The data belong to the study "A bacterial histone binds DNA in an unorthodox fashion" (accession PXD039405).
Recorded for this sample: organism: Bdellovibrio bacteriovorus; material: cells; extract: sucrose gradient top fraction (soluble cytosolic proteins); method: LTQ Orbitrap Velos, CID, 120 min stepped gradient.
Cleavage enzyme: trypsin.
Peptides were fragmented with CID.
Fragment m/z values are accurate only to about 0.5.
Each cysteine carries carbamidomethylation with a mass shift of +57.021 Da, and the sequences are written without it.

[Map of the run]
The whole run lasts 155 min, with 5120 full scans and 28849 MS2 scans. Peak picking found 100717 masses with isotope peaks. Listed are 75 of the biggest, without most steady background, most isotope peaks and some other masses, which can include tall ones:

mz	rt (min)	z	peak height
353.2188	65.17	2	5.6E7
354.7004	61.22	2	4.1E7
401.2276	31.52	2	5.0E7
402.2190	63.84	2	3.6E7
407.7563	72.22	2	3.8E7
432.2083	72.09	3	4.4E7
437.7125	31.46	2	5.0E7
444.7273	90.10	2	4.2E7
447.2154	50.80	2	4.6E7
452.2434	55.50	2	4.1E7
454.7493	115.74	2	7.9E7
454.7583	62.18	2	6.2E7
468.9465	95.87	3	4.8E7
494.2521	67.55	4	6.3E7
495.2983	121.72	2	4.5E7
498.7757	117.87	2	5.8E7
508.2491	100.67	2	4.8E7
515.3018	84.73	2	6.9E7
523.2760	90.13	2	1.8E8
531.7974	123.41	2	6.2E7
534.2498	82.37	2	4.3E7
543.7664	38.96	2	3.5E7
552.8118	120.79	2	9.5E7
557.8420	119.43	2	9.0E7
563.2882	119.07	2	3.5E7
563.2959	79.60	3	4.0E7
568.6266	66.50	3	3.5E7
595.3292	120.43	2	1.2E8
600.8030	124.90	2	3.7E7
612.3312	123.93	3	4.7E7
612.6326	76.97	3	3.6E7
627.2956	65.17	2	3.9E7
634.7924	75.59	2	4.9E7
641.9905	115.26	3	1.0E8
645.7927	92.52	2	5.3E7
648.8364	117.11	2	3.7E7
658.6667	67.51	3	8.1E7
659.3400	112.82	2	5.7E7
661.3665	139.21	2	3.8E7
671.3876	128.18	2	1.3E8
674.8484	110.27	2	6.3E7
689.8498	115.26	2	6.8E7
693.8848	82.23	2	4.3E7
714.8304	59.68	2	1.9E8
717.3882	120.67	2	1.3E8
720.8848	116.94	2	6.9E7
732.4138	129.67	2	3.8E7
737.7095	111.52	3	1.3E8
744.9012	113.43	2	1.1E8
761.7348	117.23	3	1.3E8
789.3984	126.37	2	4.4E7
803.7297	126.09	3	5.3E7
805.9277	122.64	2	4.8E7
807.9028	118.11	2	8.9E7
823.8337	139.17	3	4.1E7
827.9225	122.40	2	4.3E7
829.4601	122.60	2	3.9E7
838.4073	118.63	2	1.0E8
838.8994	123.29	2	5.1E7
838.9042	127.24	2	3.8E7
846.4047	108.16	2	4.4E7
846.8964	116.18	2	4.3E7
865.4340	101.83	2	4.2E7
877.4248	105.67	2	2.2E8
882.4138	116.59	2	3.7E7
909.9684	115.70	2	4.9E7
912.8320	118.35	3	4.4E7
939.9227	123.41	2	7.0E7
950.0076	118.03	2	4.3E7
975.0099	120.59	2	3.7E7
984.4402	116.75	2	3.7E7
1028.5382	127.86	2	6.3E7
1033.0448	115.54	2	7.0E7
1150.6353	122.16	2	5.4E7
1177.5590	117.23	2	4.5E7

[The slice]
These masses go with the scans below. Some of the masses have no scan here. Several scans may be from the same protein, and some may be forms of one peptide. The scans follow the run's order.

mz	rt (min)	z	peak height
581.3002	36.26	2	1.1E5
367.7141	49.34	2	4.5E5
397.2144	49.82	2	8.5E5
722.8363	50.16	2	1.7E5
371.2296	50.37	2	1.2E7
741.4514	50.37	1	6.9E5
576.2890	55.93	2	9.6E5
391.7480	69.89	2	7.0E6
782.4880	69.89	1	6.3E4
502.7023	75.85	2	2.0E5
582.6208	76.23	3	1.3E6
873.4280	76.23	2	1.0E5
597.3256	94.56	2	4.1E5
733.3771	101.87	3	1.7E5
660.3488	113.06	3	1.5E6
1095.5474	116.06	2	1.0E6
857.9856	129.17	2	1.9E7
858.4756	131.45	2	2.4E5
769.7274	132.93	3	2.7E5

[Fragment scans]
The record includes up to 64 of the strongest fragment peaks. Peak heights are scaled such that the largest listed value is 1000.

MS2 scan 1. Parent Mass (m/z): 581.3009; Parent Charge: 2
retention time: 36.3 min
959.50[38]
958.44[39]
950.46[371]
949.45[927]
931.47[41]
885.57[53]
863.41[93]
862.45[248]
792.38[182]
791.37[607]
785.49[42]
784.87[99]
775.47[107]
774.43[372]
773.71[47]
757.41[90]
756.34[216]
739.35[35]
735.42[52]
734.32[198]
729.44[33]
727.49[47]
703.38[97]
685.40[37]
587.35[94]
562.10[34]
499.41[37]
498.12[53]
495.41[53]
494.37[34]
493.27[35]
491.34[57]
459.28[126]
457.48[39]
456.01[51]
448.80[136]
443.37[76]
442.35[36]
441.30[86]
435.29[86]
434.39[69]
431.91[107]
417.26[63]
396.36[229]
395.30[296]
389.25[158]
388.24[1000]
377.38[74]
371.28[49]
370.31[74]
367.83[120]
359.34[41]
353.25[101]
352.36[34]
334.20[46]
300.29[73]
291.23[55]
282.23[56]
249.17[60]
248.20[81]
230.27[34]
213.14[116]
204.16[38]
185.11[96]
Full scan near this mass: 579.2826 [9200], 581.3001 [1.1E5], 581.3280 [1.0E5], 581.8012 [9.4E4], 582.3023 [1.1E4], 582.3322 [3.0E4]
Peptide candidates:
  VLSAGM[Oxidation]QAPSGK [0.99]
Marked peaks:
185.11	a2
204.16	y2
213.14	b2
282.23	b3-H2O
291.23	y3
300.29	b3
353.25	b4-H2O
367.83	y7^2
370.31	y4-H2O
388.24	y4
389.25	y4 isotope
431.91	y9^2
441.30	y5-H2O
459.28	y5
587.35	y6
685.40	b7-H2O
703.38	b7
734.32	y7
735.42	y7 isotope
756.34	b8-H2O
774.43	b8
775.47	b8 isotope
791.37	y8
792.38	y8 isotope
862.45	y9
863.41	y9 isotope
931.47	y10-H2O
949.45	y10
950.46	y10 isotope
958.44	b10

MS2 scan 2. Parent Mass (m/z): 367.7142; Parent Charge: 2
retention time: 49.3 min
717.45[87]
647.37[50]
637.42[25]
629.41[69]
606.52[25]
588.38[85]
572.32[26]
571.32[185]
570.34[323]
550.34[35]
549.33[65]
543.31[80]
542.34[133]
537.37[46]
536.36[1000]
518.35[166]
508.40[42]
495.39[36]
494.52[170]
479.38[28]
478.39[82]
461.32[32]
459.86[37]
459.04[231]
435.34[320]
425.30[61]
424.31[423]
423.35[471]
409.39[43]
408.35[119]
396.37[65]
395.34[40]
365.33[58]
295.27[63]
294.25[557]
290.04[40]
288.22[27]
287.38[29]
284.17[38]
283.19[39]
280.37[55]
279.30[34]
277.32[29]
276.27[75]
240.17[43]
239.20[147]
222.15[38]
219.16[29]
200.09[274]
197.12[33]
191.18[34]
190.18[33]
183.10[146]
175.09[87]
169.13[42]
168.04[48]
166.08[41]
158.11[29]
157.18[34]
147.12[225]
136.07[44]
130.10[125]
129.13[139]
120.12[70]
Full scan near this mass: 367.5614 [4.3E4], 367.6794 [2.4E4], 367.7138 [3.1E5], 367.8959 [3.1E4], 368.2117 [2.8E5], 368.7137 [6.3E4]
Peptide candidates:
  QGALAFK [0.99]
Marked peaks:
120.12	imm(F)
129.13	y1-H2O
147.12	y1
168.04	b2-H2O
239.20	b3-H2O
276.27	y2-H2O
294.25	y2
365.33	y3
423.35	b5-H2O
461.32	y4-NH3
478.39	y4
479.38	y4 isotope
549.33	y5
570.34	b6-H2O
588.38	b6
606.52	y6

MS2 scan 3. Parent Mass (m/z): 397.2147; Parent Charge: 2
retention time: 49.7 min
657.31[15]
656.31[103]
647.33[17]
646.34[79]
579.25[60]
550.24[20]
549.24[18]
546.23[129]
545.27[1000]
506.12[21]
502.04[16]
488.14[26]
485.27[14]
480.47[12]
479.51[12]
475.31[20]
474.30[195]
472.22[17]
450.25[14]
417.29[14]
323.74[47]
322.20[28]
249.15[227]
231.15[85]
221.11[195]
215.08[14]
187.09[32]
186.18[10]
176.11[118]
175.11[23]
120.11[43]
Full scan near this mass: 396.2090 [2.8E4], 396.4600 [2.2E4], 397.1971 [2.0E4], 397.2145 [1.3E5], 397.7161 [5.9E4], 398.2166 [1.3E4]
Peptide candidates:
  FTAGEIR [0.99]
Marked peaks:
175.11	y1
221.11	a2
231.15	b2-H2O
249.15	b2
323.74	y6^2
474.30	y4
475.31	y4 isotope
488.14	b5-H2O
506.12	b5
545.27	y5
546.23	y5 isotope
646.34	y6
647.33	y6 isotope

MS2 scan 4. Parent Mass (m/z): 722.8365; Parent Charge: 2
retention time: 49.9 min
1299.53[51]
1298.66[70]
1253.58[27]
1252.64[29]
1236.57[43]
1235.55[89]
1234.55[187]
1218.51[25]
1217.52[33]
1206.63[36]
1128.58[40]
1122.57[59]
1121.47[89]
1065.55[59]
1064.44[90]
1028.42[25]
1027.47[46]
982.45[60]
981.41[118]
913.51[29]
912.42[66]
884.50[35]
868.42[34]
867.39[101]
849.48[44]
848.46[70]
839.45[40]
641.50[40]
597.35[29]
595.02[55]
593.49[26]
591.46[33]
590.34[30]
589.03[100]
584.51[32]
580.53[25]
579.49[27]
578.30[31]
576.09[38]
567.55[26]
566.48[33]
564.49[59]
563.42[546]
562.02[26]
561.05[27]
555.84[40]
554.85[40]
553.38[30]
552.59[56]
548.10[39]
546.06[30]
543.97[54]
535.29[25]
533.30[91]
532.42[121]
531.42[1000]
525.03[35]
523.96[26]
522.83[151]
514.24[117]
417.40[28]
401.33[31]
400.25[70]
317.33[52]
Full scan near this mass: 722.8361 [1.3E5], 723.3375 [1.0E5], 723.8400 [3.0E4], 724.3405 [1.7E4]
Peptide candidates:
  GFDGRGNYNM[Oxidation]GLK [0.99]
Marked peaks:
317.33	y3
533.30	b5
563.42	y10^2
578.30	y5
590.34	b6
839.45	a8
867.39	b8
868.42	b8 isotope
912.42	y8
913.51	y8 isotope
981.41	b9
982.45	b9 isotope
1128.58	b10
1298.66	b12
1299.53	b12 isotope

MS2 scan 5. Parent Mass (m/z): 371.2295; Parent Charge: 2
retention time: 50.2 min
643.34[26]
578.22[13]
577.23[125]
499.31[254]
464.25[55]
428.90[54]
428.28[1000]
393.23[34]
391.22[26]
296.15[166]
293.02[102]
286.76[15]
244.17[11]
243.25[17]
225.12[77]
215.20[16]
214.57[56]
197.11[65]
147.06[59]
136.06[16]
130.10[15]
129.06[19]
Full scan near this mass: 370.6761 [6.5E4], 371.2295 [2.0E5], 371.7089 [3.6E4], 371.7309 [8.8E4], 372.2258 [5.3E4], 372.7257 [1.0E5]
Peptide candidates:
  EIAPALK [0.95]
Marked peaks:
147.06	y1
214.57	y4^2
225.12	b2-H2O
296.15	b3-H2O
393.23	b4-H2O
428.28	y4
464.25	b5-H2O
499.31	y5
577.23	b6-H2O
578.22	b6-H2O isotope

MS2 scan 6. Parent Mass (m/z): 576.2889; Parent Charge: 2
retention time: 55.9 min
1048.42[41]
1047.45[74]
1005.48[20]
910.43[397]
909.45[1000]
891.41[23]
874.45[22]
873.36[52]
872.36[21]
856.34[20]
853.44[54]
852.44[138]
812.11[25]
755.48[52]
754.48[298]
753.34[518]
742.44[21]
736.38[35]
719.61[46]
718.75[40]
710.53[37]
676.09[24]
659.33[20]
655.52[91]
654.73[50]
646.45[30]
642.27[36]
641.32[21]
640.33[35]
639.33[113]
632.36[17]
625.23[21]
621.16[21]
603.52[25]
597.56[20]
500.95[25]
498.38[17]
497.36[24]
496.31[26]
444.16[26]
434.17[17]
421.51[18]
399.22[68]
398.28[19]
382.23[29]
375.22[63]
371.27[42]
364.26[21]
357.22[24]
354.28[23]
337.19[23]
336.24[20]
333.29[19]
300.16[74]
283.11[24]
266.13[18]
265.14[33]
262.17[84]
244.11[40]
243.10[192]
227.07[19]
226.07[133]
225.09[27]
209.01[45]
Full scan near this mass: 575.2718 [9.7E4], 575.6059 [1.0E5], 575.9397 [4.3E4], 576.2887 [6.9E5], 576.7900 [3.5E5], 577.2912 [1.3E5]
Peptide candidates:
  NQGVNYTLDK [0.99]
Marked peaks:
225.09	b2-H2O
226.07	b2-NH3
243.10	b2
262.17	y2
283.11	b3-NH3
300.16	b3
357.22	y3-H2O
371.27	a4
375.22	y3
382.23	b4-NH3
399.22	b4
639.33	y5
640.33	y5 isotope
736.38	y6-NH3
753.34	y6
754.48	y6 isotope
852.44	y7
853.44	y7 isotope
872.36	b8-H2O
873.36	b8-NH3
874.45	b8-NH3 isotope
891.41	y8-H2O
909.45	y8
910.43	y8 isotope
1005.48	b9

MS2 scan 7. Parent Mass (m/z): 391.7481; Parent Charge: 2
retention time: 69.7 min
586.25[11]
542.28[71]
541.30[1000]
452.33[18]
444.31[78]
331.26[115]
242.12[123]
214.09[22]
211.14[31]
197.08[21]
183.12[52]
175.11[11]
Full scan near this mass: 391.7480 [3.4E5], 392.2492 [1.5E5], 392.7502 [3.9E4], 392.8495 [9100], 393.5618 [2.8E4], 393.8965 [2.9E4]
Peptide candidates:
  AGIPLGVR [0.99]
Marked peaks:
175.11	y1
214.09	a3
242.12	b3
331.26	y3
444.31	y4
452.33	b5
541.30	y5
542.28	y5 isotope

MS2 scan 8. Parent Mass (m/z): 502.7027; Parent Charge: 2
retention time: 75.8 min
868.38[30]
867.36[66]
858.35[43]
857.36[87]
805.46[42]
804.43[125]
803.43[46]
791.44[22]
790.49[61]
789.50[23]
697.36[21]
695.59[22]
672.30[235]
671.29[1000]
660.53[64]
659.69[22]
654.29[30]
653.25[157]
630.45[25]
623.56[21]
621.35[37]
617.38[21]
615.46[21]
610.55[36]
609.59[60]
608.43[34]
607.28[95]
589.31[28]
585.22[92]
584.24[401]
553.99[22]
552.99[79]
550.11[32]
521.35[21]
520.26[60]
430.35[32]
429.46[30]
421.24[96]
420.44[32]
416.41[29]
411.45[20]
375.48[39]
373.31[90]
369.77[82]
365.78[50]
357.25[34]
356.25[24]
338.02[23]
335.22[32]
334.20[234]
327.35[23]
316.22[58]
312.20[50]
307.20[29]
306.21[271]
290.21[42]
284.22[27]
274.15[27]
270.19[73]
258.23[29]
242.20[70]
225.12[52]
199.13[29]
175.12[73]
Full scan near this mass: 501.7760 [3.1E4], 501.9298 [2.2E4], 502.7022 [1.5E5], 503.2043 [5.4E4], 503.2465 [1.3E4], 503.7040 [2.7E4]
Peptide candidates:
  M[Oxidation]WSFM[Oxidation]DR [0.99]
Marked peaks:
175.12	y1
290.21	y2
306.21	a2
334.20	b2
421.24	b3
584.24	y4
585.22	y4 isotope
653.25	y5-H2O
671.29	y5
672.30	y5 isotope
857.36	y6
858.35	y6 isotope

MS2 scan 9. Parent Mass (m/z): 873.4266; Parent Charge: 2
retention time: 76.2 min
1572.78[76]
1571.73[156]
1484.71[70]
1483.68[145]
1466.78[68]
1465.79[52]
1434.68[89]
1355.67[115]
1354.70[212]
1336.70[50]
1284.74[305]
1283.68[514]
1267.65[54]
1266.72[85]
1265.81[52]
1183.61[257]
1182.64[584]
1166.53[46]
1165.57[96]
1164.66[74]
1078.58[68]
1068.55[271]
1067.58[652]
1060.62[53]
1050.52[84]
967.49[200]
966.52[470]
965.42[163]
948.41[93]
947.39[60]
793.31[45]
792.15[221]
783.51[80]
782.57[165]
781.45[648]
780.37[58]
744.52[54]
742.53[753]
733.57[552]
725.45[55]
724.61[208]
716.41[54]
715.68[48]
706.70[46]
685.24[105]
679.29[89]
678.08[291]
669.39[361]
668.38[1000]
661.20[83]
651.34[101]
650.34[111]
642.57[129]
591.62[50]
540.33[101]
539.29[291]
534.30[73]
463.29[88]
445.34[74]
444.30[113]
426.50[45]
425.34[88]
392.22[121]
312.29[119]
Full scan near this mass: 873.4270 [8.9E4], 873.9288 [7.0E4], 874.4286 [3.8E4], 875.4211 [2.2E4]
Peptide candidates:
  YVEATDTNAIENLHR [0.99]
Marked peaks:
312.29	y2
392.22	b3
425.34	y3
463.29	b4
534.30	y9^2
539.29	y4
540.33	y4 isotope
642.57	y11^2
650.34	y5-H2O
661.20	b6-H2O
668.38	y5
669.39	y5 isotope
678.08	y12^2
679.29	b6
733.57	y13-H2O^2
742.53	y13^2
780.37	b7
781.45	y6
782.57	y6 isotope
792.15	y14^2
947.39	b9-H2O
948.41	b9-NH3
965.42	b9
966.52	y8
967.49	y8 isotope
1050.52	y9-NH3 or a10
1060.62	b10-H2O
1067.58	y9
1068.55	y9 isotope
1078.58	b10
1164.66	y10-H2O
1165.57	y10-NH3
1166.53	y10-NH3 isotope
1182.64	y10
1183.61	y10 isotope
1266.72	y11-NH3
1267.65	y11-NH3 isotope
1283.68	y11
1284.74	y11 isotope
1336.70	y12-H2O
1354.70	y12
1355.67	y12 isotope
1434.68	b13
1465.79	y13-H2O
1466.78	y13-NH3
1483.68	y13
1484.71	y13 isotope
1571.73	b14
1572.78	b14 isotope

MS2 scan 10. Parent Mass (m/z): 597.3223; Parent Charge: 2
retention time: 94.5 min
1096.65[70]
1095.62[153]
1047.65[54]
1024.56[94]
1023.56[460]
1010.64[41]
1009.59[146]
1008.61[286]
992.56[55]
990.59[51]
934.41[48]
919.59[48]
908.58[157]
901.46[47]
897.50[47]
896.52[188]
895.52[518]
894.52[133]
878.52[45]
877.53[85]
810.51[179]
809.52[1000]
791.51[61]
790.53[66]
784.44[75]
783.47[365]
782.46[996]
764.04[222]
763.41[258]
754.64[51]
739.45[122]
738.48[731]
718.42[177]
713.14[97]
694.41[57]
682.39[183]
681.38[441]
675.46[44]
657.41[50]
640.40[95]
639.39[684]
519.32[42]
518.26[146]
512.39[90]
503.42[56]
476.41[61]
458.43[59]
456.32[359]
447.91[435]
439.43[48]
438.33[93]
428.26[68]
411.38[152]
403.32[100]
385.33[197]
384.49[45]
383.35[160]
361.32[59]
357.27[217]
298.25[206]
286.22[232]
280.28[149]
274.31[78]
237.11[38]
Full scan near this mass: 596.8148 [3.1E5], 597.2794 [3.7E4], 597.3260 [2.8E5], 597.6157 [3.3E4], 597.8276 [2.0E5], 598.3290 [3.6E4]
Peptide candidates:
  AVDVAVYDTIK [0.99]
Marked peaks:
286.22	b3
357.27	a4
361.32	y3
385.33	b4
428.26	a5
438.33	b5-H2O
456.32	b5
476.41	y4
512.39	y9^2
639.39	y5
640.40	y5 isotope
718.42	b7
738.48	y6
739.45	y6 isotope
809.52	y7
810.51	y7 isotope
908.58	y8
934.41	b9
1023.56	y9
1024.56	y9 isotope
1047.65	b10

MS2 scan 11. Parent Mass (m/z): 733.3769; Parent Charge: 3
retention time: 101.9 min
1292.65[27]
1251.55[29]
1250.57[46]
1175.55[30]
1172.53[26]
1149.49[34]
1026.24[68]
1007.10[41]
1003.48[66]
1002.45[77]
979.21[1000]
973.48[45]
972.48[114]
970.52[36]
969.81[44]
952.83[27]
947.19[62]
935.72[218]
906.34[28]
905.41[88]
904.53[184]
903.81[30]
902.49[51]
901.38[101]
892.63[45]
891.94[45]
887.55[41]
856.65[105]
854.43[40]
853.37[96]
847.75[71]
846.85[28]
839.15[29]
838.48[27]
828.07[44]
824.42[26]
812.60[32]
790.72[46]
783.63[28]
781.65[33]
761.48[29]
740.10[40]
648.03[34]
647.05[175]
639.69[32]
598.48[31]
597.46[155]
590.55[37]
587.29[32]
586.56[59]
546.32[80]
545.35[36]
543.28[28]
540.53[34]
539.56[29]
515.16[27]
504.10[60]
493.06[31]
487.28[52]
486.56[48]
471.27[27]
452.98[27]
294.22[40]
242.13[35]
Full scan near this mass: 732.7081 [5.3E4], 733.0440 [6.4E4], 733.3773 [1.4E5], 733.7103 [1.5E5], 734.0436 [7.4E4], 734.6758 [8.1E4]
Peptide candidates:
  LQSSAQQIGISLPHSLEDM[Oxidation]K [0.90]
Marked peaks:
242.13	b2
294.22	y2
487.28	b5
597.46	b6-H2O
598.48	b6-H2O isotope
647.05	y18-H2O^3
838.48	b8-H2O
856.65	y15^2 or b8
891.94	y16^2
935.72	y17^2
972.48	y8
973.48	y8 isotope
979.21	y18^2
1172.53	y10

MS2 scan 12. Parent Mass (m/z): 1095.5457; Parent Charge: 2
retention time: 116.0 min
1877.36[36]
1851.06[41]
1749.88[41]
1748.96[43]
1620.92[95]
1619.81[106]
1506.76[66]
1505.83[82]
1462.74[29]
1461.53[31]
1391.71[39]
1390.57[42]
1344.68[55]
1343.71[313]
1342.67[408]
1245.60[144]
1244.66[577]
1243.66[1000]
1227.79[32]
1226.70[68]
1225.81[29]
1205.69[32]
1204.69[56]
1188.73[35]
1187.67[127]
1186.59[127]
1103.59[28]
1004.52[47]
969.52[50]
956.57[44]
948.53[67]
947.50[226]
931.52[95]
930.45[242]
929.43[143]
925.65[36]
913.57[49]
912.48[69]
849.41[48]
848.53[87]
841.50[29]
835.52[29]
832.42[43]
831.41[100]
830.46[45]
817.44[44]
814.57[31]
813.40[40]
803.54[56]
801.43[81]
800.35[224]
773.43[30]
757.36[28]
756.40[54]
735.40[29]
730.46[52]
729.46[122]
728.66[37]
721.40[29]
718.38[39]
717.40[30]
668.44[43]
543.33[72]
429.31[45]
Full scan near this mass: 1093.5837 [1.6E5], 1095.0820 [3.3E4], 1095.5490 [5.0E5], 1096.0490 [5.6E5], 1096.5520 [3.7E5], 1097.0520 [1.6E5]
Peptide candidates:
  INITENYVGVTGEAWNNPAK [0.99]
Marked peaks:
429.31	y4
668.44	b6-NH3
729.46	y6
730.46	y6 isotope
800.35	y7
801.43	y7 isotope
830.46	b7-H2O
831.41	b7-NH3
832.42	b7-NH3 isotope
848.53	b7
849.41	b7 isotope
912.48	y8-NH3
913.57	y8-NH3 isotope
925.65	y17^2
929.43	y8
930.45	b8-NH3
931.52	b8-NH3 isotope
947.50	b8
948.53	b8 isotope
969.52	y9-NH3
1004.52	b9
1103.59	b10
1186.59	y11
1204.69	b11
1205.69	b11 isotope
1226.70	y12-NH3
1227.79	y12-NH3 isotope
1243.66	y12
1244.66	y12 isotope
1342.67	y13
1343.71	y13 isotope
1390.57	b13
1391.71	b13 isotope
1505.83	y14
1506.76	y14 isotope
1619.81	y15
1620.92	y15 isotope
1748.96	y16
1749.88	y16 isotope

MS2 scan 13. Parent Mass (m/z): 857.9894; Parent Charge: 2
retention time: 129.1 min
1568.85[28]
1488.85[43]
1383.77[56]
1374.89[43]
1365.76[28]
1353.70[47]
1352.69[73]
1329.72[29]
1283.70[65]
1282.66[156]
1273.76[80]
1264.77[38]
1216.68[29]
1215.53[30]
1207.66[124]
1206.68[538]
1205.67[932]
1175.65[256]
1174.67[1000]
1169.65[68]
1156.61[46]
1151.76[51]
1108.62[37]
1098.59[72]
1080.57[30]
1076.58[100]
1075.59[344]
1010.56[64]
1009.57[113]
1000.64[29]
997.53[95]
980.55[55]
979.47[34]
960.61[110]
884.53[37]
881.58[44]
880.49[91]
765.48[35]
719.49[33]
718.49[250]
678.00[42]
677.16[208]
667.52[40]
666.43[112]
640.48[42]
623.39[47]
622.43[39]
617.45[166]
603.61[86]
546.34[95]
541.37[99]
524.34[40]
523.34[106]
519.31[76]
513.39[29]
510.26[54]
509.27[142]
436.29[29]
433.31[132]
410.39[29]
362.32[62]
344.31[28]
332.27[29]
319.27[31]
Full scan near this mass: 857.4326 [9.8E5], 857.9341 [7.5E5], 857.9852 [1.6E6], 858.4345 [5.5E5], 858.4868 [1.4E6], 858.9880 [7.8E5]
Peptide candidates:
  ILNTVVDEITAITGQK [0.99]
Marked peaks:
332.27	y3
433.31	y4
513.39	a5
523.34	b5-H2O
541.37	b5
546.34	y5
617.45	y6
622.43	b6-H2O
623.39	b6-NH3
640.48	b6
718.49	y7
719.49	y7 isotope
884.53	b8
960.61	y9
980.55	b9-NH3
997.53	b9
1075.59	y10
1076.58	y10 isotope
1080.57	b10-H2O
1098.59	b10
1151.76	b11-H2O
1156.61	y11-H2O
1169.65	b11
1174.67	y11
1175.65	y11 isotope
1264.77	b12-H2O
1273.76	y12
1282.66	b12
1283.70	b12 isotope
1365.76	b13-H2O
1374.89	y13
1383.77	b13
1488.85	y14
1568.85	b15

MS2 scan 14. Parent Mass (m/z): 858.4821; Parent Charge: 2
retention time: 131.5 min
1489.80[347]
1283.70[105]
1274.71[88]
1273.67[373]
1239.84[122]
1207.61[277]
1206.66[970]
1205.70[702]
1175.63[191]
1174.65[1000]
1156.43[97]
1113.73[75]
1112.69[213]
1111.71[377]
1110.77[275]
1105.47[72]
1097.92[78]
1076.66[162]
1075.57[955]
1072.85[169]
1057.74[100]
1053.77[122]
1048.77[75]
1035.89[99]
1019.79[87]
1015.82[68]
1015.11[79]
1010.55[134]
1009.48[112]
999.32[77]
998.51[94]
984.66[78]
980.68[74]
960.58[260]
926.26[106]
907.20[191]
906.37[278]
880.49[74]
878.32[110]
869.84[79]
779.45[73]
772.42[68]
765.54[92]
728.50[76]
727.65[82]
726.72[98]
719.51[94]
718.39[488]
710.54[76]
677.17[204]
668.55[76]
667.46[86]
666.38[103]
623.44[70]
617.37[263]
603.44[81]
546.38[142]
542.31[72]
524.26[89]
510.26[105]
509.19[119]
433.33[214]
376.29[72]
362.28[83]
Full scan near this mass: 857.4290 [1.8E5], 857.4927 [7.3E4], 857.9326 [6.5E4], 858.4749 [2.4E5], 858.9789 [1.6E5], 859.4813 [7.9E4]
Against scan 13, the neutral mass is about 0.99 Da heavier. Recurring here: that scan's y4, y5, y6, y7, y9, y10, y11 and y12.
Peptide candidates:
  ILN[Deamidated]TVVDEITAITGQK [0.95]
Marked peaks:
433.33	y4
524.26	b5-H2O
542.31	b5
546.38	y5
617.37	y6
623.44	b6-H2O
718.39	y7
719.51	y7 isotope
960.58	y9
980.68	b9-H2O
998.51	b9
1075.57	y10
1076.66	y10 isotope
1174.65	y11
1175.63	y11 isotope
1273.67	y12
1274.71	y12 isotope
1283.70	b12
1489.80	y14

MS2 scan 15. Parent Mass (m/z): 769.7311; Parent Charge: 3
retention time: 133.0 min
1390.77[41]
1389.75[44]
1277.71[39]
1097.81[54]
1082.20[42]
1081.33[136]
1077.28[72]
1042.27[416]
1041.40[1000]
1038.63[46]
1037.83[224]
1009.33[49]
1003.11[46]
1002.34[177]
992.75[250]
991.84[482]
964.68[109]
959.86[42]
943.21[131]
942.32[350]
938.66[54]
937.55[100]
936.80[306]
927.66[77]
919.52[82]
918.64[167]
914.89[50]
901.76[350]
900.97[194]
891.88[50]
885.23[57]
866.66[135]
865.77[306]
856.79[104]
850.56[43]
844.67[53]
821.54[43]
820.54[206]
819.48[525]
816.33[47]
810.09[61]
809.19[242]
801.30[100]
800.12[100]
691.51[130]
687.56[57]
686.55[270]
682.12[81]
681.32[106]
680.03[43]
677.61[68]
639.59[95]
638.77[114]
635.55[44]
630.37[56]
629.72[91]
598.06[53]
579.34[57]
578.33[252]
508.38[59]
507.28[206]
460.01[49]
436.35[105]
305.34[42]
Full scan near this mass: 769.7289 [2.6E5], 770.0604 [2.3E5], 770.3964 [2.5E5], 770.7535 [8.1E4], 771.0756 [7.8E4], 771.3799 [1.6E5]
Peptide candidates:
  SLLFEEHEGSFLVGALAAMASK [0.99]
Marked peaks:
305.34	y3
436.35	y4
460.01	y10^2
507.28	y5
508.38	y5 isotope
578.33	y6
579.34	y6 isotope
638.77	b11^2
686.55	b12-H2O^2
691.51	y7
800.12	b15-H2O^2
809.19	b15^2
819.48	y9
820.54	y9 isotope
850.56	y17-H2O^2
865.77	b16^2
900.97	b17^2
918.64	y10
919.52	y10 isotope
927.66	b18-H2O^2
936.80	b18^2
1002.34	b19^2
1037.83	b20^2
1081.33	b21^2
1389.75	b12
1390.77	b12 isotope

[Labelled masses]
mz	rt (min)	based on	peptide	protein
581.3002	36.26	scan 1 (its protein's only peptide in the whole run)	VLSAGM[Oxidation]QAPSGK	Nitroreductase domain-containing protein (Q6MRF2) (rests on one peptide)
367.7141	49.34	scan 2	QGALAFK	ilvE
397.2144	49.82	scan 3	FTAGEIR	rbsB
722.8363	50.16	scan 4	GFDGRGNYNM[Oxidation]GLK	rplE
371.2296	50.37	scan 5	EIAPALK	rplE
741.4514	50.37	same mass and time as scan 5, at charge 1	EIAPALK	rplE
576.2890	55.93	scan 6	NQGVNYTLDK	rbsB
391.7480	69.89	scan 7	AGIPLGVR	rplE
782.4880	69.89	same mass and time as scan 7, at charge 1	AGIPLGVR	rplE
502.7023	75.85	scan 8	M[Oxidation]WSFM[Oxidation]DR	rplE
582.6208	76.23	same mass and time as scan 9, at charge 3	YVEATDTNAIENLHR	rbsB
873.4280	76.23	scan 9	YVEATDTNAIENLHR	rbsB
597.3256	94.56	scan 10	AVDVAVYDTIK	rbsB
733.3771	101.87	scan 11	LQSSAQQIGISLPHSLEDM[Oxidation]K	ilvE
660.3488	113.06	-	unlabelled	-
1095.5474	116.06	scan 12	INITENYVGVTGEAWNNPAK	rbsB
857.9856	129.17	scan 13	ILNTVVDEITAITGQK	rplE
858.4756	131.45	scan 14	ILN[Deamidated]TVVDEITAITGQK	rplE
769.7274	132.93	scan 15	SLLFEEHEGSFLVGALAAMASK	rbsB

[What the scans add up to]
- Scans 2 and 11: 2 peptides of Branched-chain amino acid aminotransferase (ilvE, Q6MMA2). These scans cover residues 80-99 and 298-304 of its 324 residues.
- Scans 3, 6, 9, 10, 12 and 15: 6 peptides of ABC-type transport system substrate-binding protein (rbsB, Q6MQM0). These scans cover residues 73-87, 134-155, 188-207, 267-277, 284-290 and 295-304 of its 339 residues.
- Scans 4, 5, 7, 8, 13 and 14: 5 peptides of Large ribosomal subunit protein uL5 (rplE, Q6MJ25). These scans cover residues 11-17, 49-64, 81-88, 96-102 and 121-133 of its 179 residues.